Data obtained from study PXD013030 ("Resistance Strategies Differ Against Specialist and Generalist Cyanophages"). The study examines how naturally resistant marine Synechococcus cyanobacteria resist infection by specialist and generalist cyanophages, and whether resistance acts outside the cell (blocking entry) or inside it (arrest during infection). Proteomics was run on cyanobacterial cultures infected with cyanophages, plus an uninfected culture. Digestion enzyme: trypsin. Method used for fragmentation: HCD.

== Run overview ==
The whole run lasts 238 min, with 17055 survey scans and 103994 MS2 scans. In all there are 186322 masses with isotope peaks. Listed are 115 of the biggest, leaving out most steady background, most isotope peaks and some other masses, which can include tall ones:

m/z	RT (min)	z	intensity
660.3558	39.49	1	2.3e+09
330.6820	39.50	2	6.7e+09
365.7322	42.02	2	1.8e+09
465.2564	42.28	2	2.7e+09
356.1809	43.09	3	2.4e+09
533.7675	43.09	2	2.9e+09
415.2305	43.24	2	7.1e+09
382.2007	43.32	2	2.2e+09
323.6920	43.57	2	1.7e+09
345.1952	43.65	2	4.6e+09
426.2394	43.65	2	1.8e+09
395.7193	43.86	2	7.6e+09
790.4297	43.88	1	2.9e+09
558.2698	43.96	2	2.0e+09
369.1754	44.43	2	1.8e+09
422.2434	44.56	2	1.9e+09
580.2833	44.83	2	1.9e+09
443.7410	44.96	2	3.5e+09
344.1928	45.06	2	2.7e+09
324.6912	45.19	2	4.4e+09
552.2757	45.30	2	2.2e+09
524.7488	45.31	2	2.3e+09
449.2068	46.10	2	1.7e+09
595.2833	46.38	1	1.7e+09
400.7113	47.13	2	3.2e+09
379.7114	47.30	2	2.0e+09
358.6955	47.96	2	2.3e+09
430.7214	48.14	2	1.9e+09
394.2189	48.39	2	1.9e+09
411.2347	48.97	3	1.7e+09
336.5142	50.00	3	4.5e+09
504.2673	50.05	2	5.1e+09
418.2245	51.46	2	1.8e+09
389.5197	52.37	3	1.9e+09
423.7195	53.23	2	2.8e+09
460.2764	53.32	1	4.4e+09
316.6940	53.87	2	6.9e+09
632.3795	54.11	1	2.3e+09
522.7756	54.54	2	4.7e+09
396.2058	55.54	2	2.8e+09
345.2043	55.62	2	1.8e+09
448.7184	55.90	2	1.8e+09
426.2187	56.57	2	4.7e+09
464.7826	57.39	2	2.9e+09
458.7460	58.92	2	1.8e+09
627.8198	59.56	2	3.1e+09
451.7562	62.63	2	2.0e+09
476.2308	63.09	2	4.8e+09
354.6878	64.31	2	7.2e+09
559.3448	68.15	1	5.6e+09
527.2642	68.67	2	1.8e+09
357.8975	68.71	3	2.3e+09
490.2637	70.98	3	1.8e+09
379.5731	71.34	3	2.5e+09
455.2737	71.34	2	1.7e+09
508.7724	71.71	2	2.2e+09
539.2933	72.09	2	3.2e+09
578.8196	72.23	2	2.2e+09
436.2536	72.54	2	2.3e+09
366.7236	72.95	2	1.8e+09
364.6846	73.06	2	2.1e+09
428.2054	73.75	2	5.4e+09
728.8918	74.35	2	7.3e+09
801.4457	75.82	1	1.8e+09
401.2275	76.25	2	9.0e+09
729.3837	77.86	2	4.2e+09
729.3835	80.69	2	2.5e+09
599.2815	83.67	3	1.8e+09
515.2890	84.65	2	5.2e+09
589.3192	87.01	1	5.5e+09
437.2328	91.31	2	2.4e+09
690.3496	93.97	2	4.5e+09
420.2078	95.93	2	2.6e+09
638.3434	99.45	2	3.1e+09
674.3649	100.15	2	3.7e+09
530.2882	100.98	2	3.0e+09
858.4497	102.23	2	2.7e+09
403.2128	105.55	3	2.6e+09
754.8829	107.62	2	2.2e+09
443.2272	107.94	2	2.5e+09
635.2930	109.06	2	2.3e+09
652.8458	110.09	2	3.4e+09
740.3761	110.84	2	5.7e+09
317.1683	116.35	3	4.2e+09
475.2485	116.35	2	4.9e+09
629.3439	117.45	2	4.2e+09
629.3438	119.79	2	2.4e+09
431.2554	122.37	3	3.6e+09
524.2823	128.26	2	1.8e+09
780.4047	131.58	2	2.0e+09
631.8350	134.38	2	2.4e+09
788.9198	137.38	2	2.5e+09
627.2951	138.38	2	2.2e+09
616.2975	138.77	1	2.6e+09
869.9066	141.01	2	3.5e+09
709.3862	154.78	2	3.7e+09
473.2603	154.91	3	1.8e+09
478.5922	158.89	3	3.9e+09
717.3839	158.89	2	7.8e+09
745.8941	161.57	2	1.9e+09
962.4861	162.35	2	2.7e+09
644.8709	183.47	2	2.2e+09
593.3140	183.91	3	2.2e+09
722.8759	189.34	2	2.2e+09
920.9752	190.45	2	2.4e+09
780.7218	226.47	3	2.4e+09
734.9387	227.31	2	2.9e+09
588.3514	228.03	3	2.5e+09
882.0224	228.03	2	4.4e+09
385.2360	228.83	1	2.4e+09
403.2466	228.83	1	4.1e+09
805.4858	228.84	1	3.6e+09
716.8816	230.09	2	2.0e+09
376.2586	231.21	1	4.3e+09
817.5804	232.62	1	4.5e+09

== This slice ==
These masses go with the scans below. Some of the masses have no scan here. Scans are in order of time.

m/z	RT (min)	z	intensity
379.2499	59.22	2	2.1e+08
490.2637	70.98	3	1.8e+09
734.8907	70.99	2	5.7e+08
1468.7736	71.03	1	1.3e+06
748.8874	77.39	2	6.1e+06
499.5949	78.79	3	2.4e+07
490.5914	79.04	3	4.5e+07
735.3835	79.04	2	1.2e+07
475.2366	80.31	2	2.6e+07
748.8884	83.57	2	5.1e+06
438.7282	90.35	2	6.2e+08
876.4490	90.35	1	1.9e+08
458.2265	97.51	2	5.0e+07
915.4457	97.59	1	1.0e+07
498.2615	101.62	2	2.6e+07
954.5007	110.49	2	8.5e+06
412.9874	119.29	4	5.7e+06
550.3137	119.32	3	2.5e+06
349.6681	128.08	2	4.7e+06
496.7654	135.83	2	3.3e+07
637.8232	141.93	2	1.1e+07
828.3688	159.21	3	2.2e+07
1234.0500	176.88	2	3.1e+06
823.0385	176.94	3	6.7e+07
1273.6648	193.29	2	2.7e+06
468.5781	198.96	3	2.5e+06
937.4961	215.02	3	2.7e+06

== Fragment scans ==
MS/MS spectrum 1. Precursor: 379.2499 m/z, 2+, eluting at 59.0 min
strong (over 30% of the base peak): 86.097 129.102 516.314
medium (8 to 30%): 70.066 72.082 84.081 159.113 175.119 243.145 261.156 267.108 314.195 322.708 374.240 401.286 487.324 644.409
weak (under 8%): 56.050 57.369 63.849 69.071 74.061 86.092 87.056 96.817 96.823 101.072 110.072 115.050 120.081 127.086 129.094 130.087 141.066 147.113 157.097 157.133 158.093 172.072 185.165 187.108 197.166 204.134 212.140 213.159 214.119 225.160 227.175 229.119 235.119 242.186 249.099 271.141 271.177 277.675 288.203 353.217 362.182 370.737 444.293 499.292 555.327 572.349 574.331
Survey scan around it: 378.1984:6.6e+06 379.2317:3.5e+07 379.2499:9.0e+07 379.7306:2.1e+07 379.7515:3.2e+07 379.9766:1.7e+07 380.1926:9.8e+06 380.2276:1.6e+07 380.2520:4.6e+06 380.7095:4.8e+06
Peptide: LGVSLLR 40%; or none of these 60%
Identified fragments: immonium V (72.082) | immonium L/I (86.097) | y(1)-NH3 (158.093) | y(1) (175.119) | a(3) (242.186) | y(2)-NH3 (271.177) | y(2) (288.203) | y(6)-NH3++ (314.195) | y(6)++ (322.708) | precursor-NH3++ (370.737) | y(3) (401.286) | y(6) (644.409)

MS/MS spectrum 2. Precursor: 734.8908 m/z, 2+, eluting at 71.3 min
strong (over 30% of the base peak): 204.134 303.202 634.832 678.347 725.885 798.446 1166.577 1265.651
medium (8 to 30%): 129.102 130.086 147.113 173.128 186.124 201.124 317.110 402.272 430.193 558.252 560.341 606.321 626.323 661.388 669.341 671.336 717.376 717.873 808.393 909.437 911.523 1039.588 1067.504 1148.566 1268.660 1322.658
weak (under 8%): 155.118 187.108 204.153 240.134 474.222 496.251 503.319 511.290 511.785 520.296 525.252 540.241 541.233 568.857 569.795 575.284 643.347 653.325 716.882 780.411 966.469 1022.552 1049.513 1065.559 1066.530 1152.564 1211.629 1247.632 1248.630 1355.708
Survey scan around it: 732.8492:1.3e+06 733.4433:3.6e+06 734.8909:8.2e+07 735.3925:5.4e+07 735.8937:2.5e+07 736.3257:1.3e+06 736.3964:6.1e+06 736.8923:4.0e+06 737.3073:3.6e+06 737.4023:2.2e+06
Peptide: LSGGDQLHTGTVVGK 99%
Identified fragments: y(1)-H2O (129.102) | y(1)-NH3 (130.086) | y(1) (147.113) | a(2) (173.128) | y(2)-H2O (186.124) | y(2)-NH3 (187.108) | b(2) (201.124) | y(2) (204.134) | b(3)-H2O (240.134) | y(3) (303.202) | int(SGGD) (317.110) | y(4) (402.272) | b(5) (430.193) | y(5) (503.319) | y(10)-H2O++ (511.290) | y(10)-NH3++ (511.785) | y(10)++ (520.296) | b(11)-H2O++ (525.252) | b(6)-H2O (540.241) | b(6) (558.252) | y(6) (560.341) | b(12)-NH3++ (575.284) | y(12)++ (606.321) | y(13)-NH3++ (626.323) | y(13)++ (634.832) | b(7)-H2O (653.325) | y(7) (661.388) | y(14)-H2O++ (669.341) | b(7) (671.336) | y(14)++ (678.347) | precursor-H2O++ (725.885) | y(8) (798.446) | b(8) (808.393) | b(9) (909.437) | y(9) (911.523) | b(10) (966.469) | y(10)-NH3 (1022.552) | y(10) (1039.588) | b(11) (1067.504) | b(12)-H2O (1148.566) | b(12) (1166.577) | y(12) (1211.629) | b(13)-H2O (1247.632) | b(13)-NH3 (1248.630) | b(13) (1265.651) | y(13) (1268.660) | b(14) (1322.658)

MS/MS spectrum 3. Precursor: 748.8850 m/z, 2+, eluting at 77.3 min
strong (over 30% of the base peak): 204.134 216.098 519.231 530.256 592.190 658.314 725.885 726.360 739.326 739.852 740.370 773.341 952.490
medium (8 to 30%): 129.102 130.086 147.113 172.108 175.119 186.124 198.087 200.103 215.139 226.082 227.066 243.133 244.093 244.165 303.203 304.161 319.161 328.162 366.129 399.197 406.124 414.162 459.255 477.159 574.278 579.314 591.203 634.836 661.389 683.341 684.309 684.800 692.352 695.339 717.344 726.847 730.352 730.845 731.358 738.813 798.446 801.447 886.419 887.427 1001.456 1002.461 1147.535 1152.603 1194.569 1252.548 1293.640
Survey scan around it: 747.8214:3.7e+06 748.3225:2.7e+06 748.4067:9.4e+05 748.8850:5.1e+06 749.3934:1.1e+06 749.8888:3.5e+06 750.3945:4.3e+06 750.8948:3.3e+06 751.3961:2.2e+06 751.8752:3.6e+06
Peptide: LS[+27.9949]GGDQLHTGTVVGK 40%; or none of these 60%
Identified fragments: y(1)-H2O (129.102) | y(1)-NH3 (130.086) | y(1) (147.113) | y(2)-H2O (186.124) | y(2) (204.134) | y(3) (303.203) | y(13)++ (634.836) | y(7) (661.389) | y(14)-H2O++ (683.341) | y(14)++ (692.352) | precursor-NH3++ (740.370) | y(8) (798.446) | b(12) (1194.569) | b(13) (1293.640)

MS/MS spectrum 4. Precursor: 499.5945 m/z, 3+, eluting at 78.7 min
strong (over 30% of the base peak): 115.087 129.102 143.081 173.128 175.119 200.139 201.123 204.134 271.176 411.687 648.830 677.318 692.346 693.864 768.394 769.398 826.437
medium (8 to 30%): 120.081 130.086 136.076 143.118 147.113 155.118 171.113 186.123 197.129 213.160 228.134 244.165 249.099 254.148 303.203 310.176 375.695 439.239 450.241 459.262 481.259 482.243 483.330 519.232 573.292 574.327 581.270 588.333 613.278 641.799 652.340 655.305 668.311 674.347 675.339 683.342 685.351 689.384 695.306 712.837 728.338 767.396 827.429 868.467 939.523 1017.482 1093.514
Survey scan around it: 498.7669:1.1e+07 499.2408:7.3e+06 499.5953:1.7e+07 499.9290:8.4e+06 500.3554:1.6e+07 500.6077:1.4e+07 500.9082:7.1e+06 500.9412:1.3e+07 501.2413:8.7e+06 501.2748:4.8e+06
Relative to scan 2, this peptide measures about 27.99 Da heavier. The peaks in common include that scan's b(2), y(1), y(2) and y(3). Shifted by that mass, divided by the ion's charge: scan 2's y(6) to 588.333, y(7) to 689.384, y(8) to 826.437, y(9) to 939.523, y(13)++ to 648.830.
Peptide: LSGGDQLHTGT[+27.9949]VVGK 80%; or none of these 20%
Identified fragments: y(1)-H2O (129.102) | y(1)-NH3 (130.086) | y(1) (147.113) | a(2) (173.128) | y(2)-H2O (186.123) | b(2) (201.123) | y(2) (204.134) | y(3) (303.203) | y(6) (588.333) | y(13)++ (648.830) | y(14)-H2O++ (683.342) | y(7) (689.384) | y(14)++ (692.346) | y(8) (826.437) | y(9) (939.523)

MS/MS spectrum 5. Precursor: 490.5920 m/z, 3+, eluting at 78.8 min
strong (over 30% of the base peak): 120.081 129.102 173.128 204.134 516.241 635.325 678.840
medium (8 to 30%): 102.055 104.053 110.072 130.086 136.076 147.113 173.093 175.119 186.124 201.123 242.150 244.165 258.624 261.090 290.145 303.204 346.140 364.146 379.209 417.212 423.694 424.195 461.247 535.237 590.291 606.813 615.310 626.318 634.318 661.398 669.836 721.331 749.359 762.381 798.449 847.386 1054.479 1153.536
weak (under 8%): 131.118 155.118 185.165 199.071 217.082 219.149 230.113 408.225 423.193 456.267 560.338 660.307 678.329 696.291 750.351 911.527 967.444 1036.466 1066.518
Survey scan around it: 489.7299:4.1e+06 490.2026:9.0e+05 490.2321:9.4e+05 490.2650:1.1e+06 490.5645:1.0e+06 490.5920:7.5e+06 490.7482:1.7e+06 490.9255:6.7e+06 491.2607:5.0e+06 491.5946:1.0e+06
Against scan 2, this peptide measures about 0.99 Da heavier. Shared peaks include that scan's b(2), y(1), y(2), y(3), y(6), y(7), y(8) and y(9). Shifted by that mass, divided by the ion's charge: that scan's b(10) to 967.444, y(12)++ to 606.813, y(13)++ to 635.325, y(14)++ to 678.840.
Peptide: LSGGDQ[+0.9840]LHTGTVVGK 95%
Identified fragments: immonium H (110.072) | y(1)-H2O (129.102) | y(1)-NH3 (130.086) | y(1) (147.113) | a(2) (173.128) | y(2)-H2O (186.124) | b(2) (201.123) | y(2) (204.134) | y(3) (303.204) | y(9)++ (456.267) | y(6) (560.338) | y(12)++ (606.813) | y(13)-H2O++ (626.318) | y(13)++ (635.325) | y(7) (661.398) | y(14)-H2O++ (669.836) | y(14)++ (678.840) | y(8) (798.449) | y(9) (911.527) | b(10) (967.444)

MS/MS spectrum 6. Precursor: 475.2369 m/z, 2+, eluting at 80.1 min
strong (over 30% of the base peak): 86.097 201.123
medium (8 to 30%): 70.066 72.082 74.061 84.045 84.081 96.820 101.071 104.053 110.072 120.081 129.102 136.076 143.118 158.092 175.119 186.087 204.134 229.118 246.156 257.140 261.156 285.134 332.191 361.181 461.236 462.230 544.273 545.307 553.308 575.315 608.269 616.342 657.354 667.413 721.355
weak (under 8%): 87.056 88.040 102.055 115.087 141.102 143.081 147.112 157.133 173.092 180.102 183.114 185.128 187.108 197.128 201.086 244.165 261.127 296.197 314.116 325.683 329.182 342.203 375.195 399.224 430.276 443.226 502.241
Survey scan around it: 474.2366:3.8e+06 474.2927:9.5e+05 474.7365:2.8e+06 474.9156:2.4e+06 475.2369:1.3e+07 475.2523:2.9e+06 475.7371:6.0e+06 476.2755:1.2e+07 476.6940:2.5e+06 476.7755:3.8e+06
Peptide: DILM[+15.9949]EAGK[+57.0215] 40%; or DILM[+15.9949]E[+57.0215]AGK 15%; or none of these 45%
The doubt is over which residue is modified.
Identified fragments (top candidate): immonium E-H2O (84.045) | immonium L/I (86.097) | a(1) (88.040) | immonium E (102.055) | immonium M (104.053) | int(EA-CO) (173.092) | y(1)-NH3 (187.108) | int(EA) (201.086) | a(2) (201.123) | y(1) (204.134) | b(2) (229.118) | int(LM[+15.9949]) (261.127) | y(2) (261.156) | y(6)-CH4SO++ (329.182) | y(3) (332.191) | b(3) (342.203) | y(6)++ (361.181) | y(4)-H2O (443.226) | y(4) (461.236) | y(5)-CH4SO (544.273) | y(5) (608.269) | y(6)-CH4SO (657.354) | y(6) (721.355)

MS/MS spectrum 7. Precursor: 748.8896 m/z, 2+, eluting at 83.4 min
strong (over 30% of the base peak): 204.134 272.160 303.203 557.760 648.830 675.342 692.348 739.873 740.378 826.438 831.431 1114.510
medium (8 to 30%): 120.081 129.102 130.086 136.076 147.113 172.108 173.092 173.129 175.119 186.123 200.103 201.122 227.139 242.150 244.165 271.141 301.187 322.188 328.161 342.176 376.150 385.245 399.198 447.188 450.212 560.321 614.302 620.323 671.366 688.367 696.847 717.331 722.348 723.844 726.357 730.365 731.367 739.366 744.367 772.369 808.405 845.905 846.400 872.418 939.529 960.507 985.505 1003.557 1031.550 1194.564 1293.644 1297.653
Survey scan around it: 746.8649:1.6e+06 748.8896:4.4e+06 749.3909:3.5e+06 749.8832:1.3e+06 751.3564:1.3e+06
Peptide: LSGGDQLHT[+27.9949]GTVVGK 45%; or LSGGDQLHTGT[+27.9949]VVGK 45%
The doubt is over which residue is modified.
Identified fragments (top candidate): y(1)-H2O (129.102) | y(1)-NH3 (130.086) | y(1) (147.113) | a(2) (173.129) | y(2)-H2O (186.123) | b(2) (201.122) | y(2) (204.134) | y(3) (303.203) | y(4)-NH3 (385.245) | y(12)++ (620.323) | y(13)++ (648.830) | y(7)-H2O (671.366) | y(14)++ (692.348) | precursor-H2O++ (739.873) | precursor-NH3++ (740.378) | b(8) (808.405) | y(8) (826.438) | y(9) (939.529) | b(12) (1194.564) | b(13) (1293.644)

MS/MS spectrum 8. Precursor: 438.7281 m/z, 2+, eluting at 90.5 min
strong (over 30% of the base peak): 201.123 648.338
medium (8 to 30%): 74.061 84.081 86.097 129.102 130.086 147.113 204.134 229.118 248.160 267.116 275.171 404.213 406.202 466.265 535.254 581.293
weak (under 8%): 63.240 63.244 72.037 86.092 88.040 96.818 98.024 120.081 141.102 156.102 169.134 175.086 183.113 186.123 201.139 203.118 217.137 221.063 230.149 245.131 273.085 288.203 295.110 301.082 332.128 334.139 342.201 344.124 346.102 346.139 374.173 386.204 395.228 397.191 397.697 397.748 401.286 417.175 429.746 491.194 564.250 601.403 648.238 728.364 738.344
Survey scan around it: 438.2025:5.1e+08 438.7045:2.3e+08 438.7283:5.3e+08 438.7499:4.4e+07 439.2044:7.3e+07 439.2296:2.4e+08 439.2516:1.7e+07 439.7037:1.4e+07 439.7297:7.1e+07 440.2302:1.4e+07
Peptide: DILMEAGK 99%
Identified fragments: immonium K-NH3 (84.081) | immonium L/I (86.097) | a(1) (88.040) | y(1)-H2O (129.102) | y(1)-NH3 (130.086) | y(1) (147.113) | y(2)-H2O (186.123) | a(2) (201.123) | y(2) (204.134) | int(LM-CO) (217.137) | b(2) (229.118) | int(LM) (245.131) | y(3) (275.171) | int(MEA) (332.128) | b(3) (342.201) | int(LME) (374.173) | y(4)-H2O (386.204) | y(4) (404.213) | y(5) (535.254) | y(6) (648.338)
Likely co-fragmented peptide: M[+15.9949]FDAFTK, 2+, precursor 438.20. Ions: y(2) (248.160) | b(2) (295.110) | y(3) (395.228) | y(4) (466.265) | y(5) (581.293) | y(6) (728.364)

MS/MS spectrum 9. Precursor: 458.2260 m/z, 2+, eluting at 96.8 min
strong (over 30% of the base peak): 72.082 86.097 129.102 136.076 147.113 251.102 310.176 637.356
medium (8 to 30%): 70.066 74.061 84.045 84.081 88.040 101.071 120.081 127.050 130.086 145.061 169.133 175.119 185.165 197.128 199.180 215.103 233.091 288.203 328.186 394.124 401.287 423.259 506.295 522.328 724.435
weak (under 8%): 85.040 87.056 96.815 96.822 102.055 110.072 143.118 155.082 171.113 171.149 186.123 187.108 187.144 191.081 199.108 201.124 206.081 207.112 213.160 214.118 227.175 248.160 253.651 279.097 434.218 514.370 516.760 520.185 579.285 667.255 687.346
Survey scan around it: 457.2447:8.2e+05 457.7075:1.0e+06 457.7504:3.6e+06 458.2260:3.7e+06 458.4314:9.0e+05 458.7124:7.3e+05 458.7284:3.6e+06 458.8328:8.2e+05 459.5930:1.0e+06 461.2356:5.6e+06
Peptide: DYDVIYK 99%
Identified fragments: immonium V (72.082) | immonium K-NH3 (84.081) | immonium L/I (86.097) | a(1) (88.040) | y(1)-H2O (129.102) | y(1)-NH3 (130.086) | immonium Y (136.076) | y(1) (147.113) | int(VI-CO) (185.165) | int(DV-CO) (187.108) | int(VI) (213.160) | int(DV) (215.103) | a(2) (251.102) | b(2) (279.097) | y(2) (310.176) | int(DVI) (328.186) | b(3) (394.124) | y(3) (423.259) | y(4) (522.328) | y(5) (637.356)

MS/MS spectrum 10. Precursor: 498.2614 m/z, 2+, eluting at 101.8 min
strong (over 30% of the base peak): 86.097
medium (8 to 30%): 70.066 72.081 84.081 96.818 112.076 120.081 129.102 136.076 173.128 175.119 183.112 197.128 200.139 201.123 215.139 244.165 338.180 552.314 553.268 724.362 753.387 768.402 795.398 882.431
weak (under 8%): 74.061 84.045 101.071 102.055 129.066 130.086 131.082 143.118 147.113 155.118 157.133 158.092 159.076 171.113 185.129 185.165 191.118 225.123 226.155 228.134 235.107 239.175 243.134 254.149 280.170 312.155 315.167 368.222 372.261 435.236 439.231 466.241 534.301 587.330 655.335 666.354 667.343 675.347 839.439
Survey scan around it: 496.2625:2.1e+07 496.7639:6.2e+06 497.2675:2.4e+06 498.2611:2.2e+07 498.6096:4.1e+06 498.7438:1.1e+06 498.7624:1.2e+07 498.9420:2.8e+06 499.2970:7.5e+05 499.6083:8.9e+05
Peptide: LSAGDLTYR 99%
Identified fragments: immonium T (74.061) | immonium L/I (86.097) | int(AG-CO) (101.071) | int(AG) (129.066) | int(SA-CO) (131.082) | immonium Y (136.076) | y(1)-NH3 (158.092) | int(SA) (159.076) | a(2) (173.128) | y(1) (175.119) | b(2)-H2O (183.112) | int(LT-H2O) (197.128) | b(2) (201.123) | int(LT) (215.139) | a(3) (244.165) | b(3)-H2O (254.149) | y(2) (338.180) | y(3) (439.231) | y(4)-H2O (534.301) | y(4) (552.314) | y(5) (667.343) | y(6) (724.362) | y(7) (795.398) | y(8) (882.431)

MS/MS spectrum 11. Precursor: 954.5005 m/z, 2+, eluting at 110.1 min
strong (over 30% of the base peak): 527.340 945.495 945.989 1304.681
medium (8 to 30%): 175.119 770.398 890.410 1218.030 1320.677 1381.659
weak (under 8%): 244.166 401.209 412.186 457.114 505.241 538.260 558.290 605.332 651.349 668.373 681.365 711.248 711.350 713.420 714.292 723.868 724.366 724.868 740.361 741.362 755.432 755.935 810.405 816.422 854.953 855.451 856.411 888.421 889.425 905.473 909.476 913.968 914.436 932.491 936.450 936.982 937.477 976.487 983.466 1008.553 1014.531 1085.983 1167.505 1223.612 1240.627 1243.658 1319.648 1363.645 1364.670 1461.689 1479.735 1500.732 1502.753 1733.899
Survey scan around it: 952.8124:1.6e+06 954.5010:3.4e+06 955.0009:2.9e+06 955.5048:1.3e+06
Peptide: QAGVAQLPEATEADPVRR 90%
Identified fragments: y(1) (175.119) | y(4) (527.340) | b(6)-NH3 (538.260) | b(7)-NH3 (651.349) | b(7) (668.373) | y(16)++ (854.953) | y(16)++ isotope (855.451) | precursor-H2O++ (945.495) | precursor-NH3++ (945.989) | y(9) (1014.531) | y(11)-NH3 (1223.612) | y(11) (1240.627) | b(14)-H2O (1363.645) | b(14) (1381.659) | b(15)-NH3 (1461.689)

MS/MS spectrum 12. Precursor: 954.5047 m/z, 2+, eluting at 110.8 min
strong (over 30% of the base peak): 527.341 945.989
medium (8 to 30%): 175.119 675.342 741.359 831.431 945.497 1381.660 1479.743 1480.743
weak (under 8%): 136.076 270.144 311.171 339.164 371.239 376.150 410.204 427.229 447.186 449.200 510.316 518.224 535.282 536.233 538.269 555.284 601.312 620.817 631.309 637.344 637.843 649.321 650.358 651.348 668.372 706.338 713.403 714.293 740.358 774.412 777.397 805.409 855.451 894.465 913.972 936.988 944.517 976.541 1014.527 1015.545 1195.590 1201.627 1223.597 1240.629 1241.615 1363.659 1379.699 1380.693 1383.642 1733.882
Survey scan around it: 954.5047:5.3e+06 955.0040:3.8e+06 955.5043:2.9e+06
The same precursor as scan 11. The peaks in common include scan 11's b(7), b(14), y(1), y(4), y(9) and y(11).
Peptide: QAGVAQLPEATEADPVRR 90%
Identified fragments: y(1) (175.119) | b(4)-NH3 (339.164) | b(5)-NH3 (410.204) | b(5) (427.229) | y(4)-NH3 (510.316) | y(4) (527.341) | b(6) (555.284) | y(11)++ (620.817) | b(7)-H2O (650.358) | b(7)-NH3 (651.348) | b(7) (668.372) | y(6) (713.403) | b(9) (894.465) | precursor-H2O++ (945.497) | precursor-NH3++ (945.989) | y(9) (1014.527) | b(12) (1195.590) | y(11)-NH3 (1223.597) | y(11) (1240.629) | b(14)-H2O (1363.659) | b(14) (1381.660) | b(17) (1733.882)

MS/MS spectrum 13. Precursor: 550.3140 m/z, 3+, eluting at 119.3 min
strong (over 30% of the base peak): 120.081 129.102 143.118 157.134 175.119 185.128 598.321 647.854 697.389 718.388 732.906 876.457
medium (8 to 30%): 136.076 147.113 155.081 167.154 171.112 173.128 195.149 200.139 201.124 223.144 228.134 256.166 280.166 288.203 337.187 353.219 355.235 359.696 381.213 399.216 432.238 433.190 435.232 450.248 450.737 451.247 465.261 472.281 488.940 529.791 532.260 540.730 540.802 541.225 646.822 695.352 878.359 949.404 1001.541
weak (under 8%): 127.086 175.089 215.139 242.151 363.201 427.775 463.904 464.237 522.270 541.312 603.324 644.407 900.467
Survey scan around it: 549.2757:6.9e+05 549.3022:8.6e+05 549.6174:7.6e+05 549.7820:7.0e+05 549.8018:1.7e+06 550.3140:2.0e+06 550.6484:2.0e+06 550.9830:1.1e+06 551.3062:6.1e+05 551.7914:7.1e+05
Peptide: ALAVVHDTFRPIPGR 99%
Identified fragments: immonium F (120.081) | int(PG-CO) (127.086) | int(AV-CO) (143.118) | int(PG) (155.081) | a(2) (157.134) | int(AV) (171.112) | y(1) (175.119) | b(2) (185.128) | b(3) (256.166) | b(4) (355.235) | y(12)+++ (465.261) | y(8)++ (472.281) | y(13)+++ (488.940) | y(9)++ (529.791) | y(10)++ (598.321) | y(11)++ (647.854) | y(12)++ (697.389) | y(13)++ (732.906)

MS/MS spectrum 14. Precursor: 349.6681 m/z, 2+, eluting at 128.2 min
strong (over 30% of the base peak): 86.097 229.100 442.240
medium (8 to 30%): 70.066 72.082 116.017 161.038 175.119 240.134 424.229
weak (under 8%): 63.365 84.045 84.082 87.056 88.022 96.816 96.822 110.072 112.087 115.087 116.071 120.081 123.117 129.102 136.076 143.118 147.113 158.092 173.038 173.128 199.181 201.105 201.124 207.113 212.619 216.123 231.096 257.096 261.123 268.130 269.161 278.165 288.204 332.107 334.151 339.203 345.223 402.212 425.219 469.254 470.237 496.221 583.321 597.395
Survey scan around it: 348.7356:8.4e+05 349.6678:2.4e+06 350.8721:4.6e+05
Peptide: unassigned

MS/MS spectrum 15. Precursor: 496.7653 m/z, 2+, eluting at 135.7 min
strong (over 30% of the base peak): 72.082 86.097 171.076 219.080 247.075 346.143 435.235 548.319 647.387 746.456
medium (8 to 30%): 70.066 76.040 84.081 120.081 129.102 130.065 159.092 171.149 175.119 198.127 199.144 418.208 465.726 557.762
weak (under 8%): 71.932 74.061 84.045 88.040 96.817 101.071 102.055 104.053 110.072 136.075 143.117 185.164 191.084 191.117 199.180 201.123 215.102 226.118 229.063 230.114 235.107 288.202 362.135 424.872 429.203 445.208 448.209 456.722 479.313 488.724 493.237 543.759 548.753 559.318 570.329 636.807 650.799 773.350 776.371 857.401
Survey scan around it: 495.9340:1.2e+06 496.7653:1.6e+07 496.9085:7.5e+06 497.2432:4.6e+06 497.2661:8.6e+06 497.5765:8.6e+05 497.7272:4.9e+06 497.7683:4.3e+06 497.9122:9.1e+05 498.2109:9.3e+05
Peptide: DMVVLPYR 99%
Identified fragments: immonium P (70.066) | immonium V (72.082) | immonium L/I (86.097) | a(1) (88.040) | immonium M (104.053) | immonium Y (136.075) | int(VV-CO) (171.149) | y(1) (175.119) | int(VV) (199.144) | a(2) (219.080) | b(2)-H2O (229.063) | b(2) (247.075) | b(3) (346.143) | y(3)-NH3 (418.208) | y(3) (435.235) | b(4) (445.208) | y(4) (548.319) | y(5) (647.387) | y(6) (746.456)

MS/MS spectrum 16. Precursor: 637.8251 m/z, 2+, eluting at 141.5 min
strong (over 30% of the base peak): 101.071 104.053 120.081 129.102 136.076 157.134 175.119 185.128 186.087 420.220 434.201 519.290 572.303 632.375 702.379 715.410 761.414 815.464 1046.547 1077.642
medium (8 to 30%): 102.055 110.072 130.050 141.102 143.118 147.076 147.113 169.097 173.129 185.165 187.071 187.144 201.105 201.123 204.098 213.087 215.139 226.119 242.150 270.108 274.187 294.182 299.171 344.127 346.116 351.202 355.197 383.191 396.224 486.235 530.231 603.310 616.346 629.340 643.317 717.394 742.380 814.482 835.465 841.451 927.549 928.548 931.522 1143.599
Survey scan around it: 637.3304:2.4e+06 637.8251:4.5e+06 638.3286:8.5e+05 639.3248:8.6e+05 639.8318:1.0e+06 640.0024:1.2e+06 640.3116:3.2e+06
Peptide: MPDGIELVASSR 99%
Identified fragments: immonium E (102.055) | immonium M (104.053) | y(1) (175.119) | a(2) (201.105) | int(PDG) (270.108) | b(3) (344.127) | int(PDGI) (383.191) | y(4) (420.220) | y(5) (519.290) | y(11)++ (572.303) | y(6) (632.375) | y(7) (761.414) | y(9) (931.522) | y(10) (1046.547) | y(11) (1143.599)

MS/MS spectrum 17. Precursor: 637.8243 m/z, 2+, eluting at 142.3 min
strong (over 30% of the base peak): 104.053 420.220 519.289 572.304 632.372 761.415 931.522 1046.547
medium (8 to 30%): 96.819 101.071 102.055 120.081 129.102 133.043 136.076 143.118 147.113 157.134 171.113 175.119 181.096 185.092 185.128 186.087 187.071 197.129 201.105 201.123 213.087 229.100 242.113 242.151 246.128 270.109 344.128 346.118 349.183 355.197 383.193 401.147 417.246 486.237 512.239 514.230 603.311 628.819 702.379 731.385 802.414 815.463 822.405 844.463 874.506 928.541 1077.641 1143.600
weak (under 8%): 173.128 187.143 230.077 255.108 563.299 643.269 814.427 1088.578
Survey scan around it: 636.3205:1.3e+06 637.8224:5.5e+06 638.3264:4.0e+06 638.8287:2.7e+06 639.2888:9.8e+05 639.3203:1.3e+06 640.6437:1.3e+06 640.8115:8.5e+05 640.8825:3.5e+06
Same precursor as scan 16. The peaks in common include scan 16's y(4), y(5), y(6), y(7), y(9), y(10), y(11) and y(11)++.
Peptide: MPDGIELVASSR 99%
Identified fragments: immonium E (102.055) | immonium M (104.053) | int(GI-CO) (143.118) | int(GI) (171.113) | y(1) (175.119) | int(PD-CO) (185.092) | a(2) (201.105) | int(PD) (213.087) | b(2) (229.100) | int(PDG) (270.109) | b(3) (344.128) | y(3) (349.183) | int(PDGI) (383.193) | b(4) (401.147) | y(4) (420.220) | a(5) (486.237) | int(PDGIE) (512.239) | b(5) (514.230) | y(5) (519.289) | y(11)-H2O++ (563.299) | y(11)++ (572.304) | precursor-H2O++ (628.819) | y(6) (632.372) | b(6) (643.269) | y(7) (761.415) | y(8) (874.506) | y(9) (931.522) | y(10) (1046.547) | y(11) (1143.600)

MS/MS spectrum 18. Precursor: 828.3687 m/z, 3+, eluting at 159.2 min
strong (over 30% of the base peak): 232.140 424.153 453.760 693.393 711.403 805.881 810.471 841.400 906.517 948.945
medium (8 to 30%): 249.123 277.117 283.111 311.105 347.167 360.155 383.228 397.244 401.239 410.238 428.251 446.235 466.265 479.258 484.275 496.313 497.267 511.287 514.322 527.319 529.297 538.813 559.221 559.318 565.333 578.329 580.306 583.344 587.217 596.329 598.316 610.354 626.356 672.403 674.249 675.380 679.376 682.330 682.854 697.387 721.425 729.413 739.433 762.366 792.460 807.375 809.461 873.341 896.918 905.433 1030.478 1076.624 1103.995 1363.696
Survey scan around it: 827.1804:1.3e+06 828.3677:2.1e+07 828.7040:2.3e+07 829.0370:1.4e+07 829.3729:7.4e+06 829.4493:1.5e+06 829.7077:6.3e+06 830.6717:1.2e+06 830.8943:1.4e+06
Peptide: FEM[+15.9949]YSQASC[+57.0215]GDDGLPHLIVDGR 99%
Identified fragments: y(2) (232.140) | a(2) (249.123) | b(2) (277.117) | int(M[+15.9949]Y-CO) (283.111) | int(M[+15.9949]Y) (311.105) | y(3) (347.167) | b(3)-CH4SO (360.155) | b(3) (424.153) | y(4) (446.235) | y(8)++ (453.760) | y(10)++ (538.813) | a(4) (559.221) | y(5) (559.318) | b(4) (587.217) | y(11)++ (596.329) | y(6) (672.403) | b(5) (674.249) | int(PHLIVD) (675.380) | y(14)++ (762.366) | y(15)++ (805.881) | y(7) (809.461) | y(16)++ (841.400) | b(7) (873.341) | y(17)-NH3++ (896.918) | y(17)++ (905.433) | y(8) (906.517) | y(18)++ (948.945) | y(19)++ (1030.478) | y(10) (1076.624) | y(20)++ (1103.995) | y(13) (1363.696)

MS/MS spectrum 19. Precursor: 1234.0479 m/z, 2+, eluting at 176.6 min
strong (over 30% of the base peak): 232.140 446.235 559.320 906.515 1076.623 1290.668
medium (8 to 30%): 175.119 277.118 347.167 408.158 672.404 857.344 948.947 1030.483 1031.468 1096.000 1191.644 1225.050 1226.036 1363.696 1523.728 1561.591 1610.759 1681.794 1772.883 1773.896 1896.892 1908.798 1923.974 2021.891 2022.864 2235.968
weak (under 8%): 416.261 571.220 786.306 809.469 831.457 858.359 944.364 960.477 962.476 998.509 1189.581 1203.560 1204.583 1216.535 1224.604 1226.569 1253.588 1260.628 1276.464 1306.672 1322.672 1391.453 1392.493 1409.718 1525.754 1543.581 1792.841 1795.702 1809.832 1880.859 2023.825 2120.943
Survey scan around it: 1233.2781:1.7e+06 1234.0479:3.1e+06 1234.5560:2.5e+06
Relative to scan 18, the neutral mass is about 16.00 Da lighter. Recurring here: scan 18's y(5), y(6), y(7), y(8), y(10), y(13), y(18)++ and y(19)++. Shifted by that mass, divided by the ion's charge: scan 18's b(3) to 408.158, b(4) to 571.220, b(7) to 857.344, y(20)++ to 1096.000.
Peptide: FEMYSQASC[+57.0215]GDDGLPHLIVDGR 90%
Identified fragments: y(1) (175.119) | y(2) (232.140) | b(2) (277.118) | y(3) (347.167) | b(3) (408.158) | y(4) (446.235) | y(5) (559.320) | b(4) (571.220) | y(6) (672.404) | b(6) (786.306) | y(7) (809.469) | b(7) (857.344) | y(8) (906.515) | y(18)++ (948.947) | y(19)++ (1030.483) | y(10) (1076.623) | y(20)++ (1096.000) | y(11) (1191.644) | precursor-H2O++ (1225.050) | b(11) (1276.464) | y(12) (1306.672) | y(13) (1363.696) | y(14) (1523.728) | b(14)-H2O (1543.581) | b(14) (1561.591) | y(15) (1610.759) | y(16) (1681.794) | y(17)-NH3 (1792.841) | b(16) (1795.702) | y(18) (1896.892) | b(17) (1908.798) | b(19) (2120.943) | b(20) (2235.968)

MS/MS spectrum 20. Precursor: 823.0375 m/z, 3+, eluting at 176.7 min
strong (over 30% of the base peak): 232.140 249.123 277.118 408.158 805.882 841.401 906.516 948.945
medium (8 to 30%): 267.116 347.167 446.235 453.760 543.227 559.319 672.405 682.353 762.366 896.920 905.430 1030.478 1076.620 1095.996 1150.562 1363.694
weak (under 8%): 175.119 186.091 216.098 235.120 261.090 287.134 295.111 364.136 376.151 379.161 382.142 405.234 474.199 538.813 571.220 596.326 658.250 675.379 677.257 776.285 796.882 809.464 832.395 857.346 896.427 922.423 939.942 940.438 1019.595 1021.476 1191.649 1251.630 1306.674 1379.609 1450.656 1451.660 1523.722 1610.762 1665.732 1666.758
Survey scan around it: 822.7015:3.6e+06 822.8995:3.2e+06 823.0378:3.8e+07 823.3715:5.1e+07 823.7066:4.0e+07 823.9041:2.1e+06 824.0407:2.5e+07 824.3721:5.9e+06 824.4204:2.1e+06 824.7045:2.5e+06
The same neutral mass as scan 19, in a different charge state and at about the same time. Shared peaks include scan 19's y(11), y(12), y(13), y(14), y(15), y(18)++, y(19)++ and y(20)++.
Peptide: FEMYSQASC[+57.0215]GDDGLPHLIVDGR 99%
Identified fragments: y(1) (175.119) | int(SQ) (216.098) | y(2) (232.140) | int(PH) (235.120) | a(2) (249.123) | int(EM) (261.090) | int(MY-CO) (267.116) | b(2) (277.118) | int(SQA) (287.134) | int(MY) (295.111) | y(3) (347.167) | int(YSQ) (379.161) | int(MYS) (382.142) | y(7)++ (405.234) | b(3) (408.158) | y(4) (446.235) | y(8)++ (453.760) | y(10)++ (538.813) | a(4) (543.227) | y(5) (559.319) | b(4) (571.220) | y(11)++ (596.326) | b(5) (658.250) | y(6) (672.405) | int(PHLIVD) (675.379) | y(13)++ (682.353) | y(14)++ (762.366) | y(15)-H2O++ (796.882) | y(15)++ (805.882) | y(7) (809.464) | y(16)-H2O++ (832.395) | y(16)++ (841.401) | b(7) (857.346) | y(17)-H2O++ (896.427) | y(17)-NH3++ (896.920) | y(17)++ (905.430) | y(8) (906.516) | y(18)-H2O++ (939.942) | y(18)-NH3++ (940.438) | y(18)++ (948.945) | y(9) (1019.595) | y(19)-H2O++ (1021.476) | y(19)++ (1030.478) | y(10) (1076.620) | y(20)++ (1095.996) | y(11) (1191.649) | y(12) (1306.674) | y(13) (1363.694) | y(14) (1523.722) | y(15) (1610.762)

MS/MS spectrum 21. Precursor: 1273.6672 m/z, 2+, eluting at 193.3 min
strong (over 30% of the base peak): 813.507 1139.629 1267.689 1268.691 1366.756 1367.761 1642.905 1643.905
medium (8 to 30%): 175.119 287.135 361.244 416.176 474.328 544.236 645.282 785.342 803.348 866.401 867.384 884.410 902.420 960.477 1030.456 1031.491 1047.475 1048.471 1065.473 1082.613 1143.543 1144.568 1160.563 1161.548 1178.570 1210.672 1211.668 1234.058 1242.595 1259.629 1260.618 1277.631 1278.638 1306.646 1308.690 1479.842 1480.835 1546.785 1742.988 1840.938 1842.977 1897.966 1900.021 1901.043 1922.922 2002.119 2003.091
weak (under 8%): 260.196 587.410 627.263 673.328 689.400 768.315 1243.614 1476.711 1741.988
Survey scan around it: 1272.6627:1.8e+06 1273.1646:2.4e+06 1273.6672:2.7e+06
Peptide: TNAEQTGTVYLVGAGPGDPELLTLK as its M+2 isotope 99%
Identified fragments: y(2) (260.196) | b(3) (287.135) | y(3) (361.244) | b(4) (416.176) | y(4) (474.328) | b(5) (544.236) | y(5) (587.410) | b(6) (645.282) | b(8)-H2O (785.342) | b(8) (803.348) | y(7) (813.507) | b(9)-H2O (884.410) | b(9) (902.420) | b(10)-H2O (1047.475) | b(10)-H2O isotope (1048.471) | b(10) (1065.473) | y(10) (1082.613) | y(11) (1139.629) | b(11)-H2O (1160.563) | b(11)-NH3 (1161.548) | b(11) (1178.570) | y(12) (1210.672) | y(12) isotope (1211.668) | b(12)-H2O (1259.629) | b(12)-NH3 (1260.618) | y(13) (1267.689) | y(13) isotope (1268.691) | b(12) (1277.631) | b(12) isotope (1278.638) | y(14) (1366.756) | y(14) isotope (1367.761) | y(15) (1479.842) | y(15) isotope (1480.835) | y(16) (1642.905) | y(16) isotope (1643.905) | y(17) (1741.988) | y(17) isotope (1742.988) | y(19) (1900.021)

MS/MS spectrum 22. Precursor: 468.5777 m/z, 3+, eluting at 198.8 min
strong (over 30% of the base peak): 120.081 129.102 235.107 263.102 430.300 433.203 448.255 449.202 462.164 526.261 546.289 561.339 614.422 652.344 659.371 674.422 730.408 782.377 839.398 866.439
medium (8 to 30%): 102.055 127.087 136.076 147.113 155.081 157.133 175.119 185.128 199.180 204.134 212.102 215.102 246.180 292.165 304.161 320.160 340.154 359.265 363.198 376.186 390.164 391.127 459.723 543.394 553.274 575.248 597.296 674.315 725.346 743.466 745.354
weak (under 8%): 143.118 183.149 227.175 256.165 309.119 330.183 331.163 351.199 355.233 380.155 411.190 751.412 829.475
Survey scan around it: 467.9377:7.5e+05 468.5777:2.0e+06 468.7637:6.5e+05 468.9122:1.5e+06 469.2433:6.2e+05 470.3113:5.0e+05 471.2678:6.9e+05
Peptide: DM[+15.9949]QAIVALLEER 99%
Identified fragments: immonium E (102.055) | y(1) (175.119) | y(2) (304.161) | int(AIVA) (355.233) | b(3) (391.127) | y(3) (433.203) | b(4) (462.164) | y(4) (546.289) | b(5) (575.248) | y(5) (659.371) | b(6) (674.315) | y(6) (730.408) | b(7) (745.354) | y(7) (829.475)

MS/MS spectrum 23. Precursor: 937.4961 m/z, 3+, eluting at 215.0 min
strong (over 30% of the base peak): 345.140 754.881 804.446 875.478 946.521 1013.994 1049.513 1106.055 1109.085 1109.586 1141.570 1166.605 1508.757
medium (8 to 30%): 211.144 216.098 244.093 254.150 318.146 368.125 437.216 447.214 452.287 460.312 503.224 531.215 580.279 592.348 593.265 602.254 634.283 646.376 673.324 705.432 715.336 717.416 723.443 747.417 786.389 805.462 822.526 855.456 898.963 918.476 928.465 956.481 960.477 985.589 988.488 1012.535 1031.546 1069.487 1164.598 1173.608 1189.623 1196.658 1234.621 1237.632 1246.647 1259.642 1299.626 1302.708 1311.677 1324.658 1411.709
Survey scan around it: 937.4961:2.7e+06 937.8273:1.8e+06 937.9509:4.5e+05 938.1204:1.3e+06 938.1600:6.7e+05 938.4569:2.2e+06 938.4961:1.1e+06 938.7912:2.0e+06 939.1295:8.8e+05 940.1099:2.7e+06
Peptide: LSAPIAGIVYGM[+15.9949]IPSSAGYAASAGETLVK 99%
Identified fragments: int(SAG) (216.098) | b(3)-H2O (254.150) | int(GM[+15.9949]I) (318.146) | int(SAGE) (345.140) | int(YGM[+15.9949]) (368.125) | int(PIAGI) (452.287) | y(4) (460.312) | b(7)-H2O (592.348) | y(6) (646.376) | b(8)-H2O (705.432) | y(7) (717.416) | b(8) (723.443) | y(16)++ (754.881) | y(8) (804.446) | y(9) (875.478) | y(10) (946.521) | y(11) (1109.586) | y(12) (1166.605) | b(12) (1189.623) | y(13) (1237.632) | b(13) (1302.708) | y(14) (1324.658) | y(15) (1411.709) | y(16) (1508.757)

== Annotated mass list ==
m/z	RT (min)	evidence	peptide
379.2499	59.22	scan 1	LGVSLLR (only a guess)
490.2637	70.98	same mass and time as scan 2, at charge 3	LSGGDQLHTGTVVGK
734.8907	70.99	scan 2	LSGGDQLHTGTVVGK
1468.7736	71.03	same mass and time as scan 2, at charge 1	LSGGDQLHTGTVVGK
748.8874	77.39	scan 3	LS[+27.9949]GGDQLHTGTVVGK (only a guess)
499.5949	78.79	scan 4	LSGGDQLHTGT[+27.9949]VVGK (uncertain)
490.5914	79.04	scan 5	LSGGDQ[+0.9840]LHTGTVVGK
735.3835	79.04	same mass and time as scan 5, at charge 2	LSGGDQ[+0.9840]LHTGTVVGK
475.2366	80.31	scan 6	DILM[+15.9949]EAGK[+57.0215] (only a guess)
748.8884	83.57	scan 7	LSGGDQLHT[+27.9949]GTVVGK (site uncertain)
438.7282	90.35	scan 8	DILMEAGK
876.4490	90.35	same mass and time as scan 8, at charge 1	DILMEAGK
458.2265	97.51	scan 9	DYDVIYK
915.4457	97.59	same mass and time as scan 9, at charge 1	DYDVIYK
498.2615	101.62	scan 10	LSAGDLTYR
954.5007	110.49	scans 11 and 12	QAGVAQLPEATEADPVRR
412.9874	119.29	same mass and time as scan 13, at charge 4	ALAVVHDTFRPIPGR
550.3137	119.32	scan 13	ALAVVHDTFRPIPGR
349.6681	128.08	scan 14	unlabelled
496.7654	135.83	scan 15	DMVVLPYR
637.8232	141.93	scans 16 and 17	MPDGIELVASSR
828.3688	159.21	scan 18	FEM[+15.9949]YSQASC[+57.0215]GDDGLPHLIVDGR
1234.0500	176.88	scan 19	FEMYSQASC[+57.0215]GDDGLPHLIVDGR
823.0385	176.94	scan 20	FEMYSQASC[+57.0215]GDDGLPHLIVDGR
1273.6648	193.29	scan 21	TNAEQTGTVYLVGAGPGDPELLTLK as its M+2 isotope
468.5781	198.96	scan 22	DM[+15.9949]QAIVALLEER
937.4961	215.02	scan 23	LSAPIAGIVYGM[+15.9949]IPSSAGYAASAGETLVK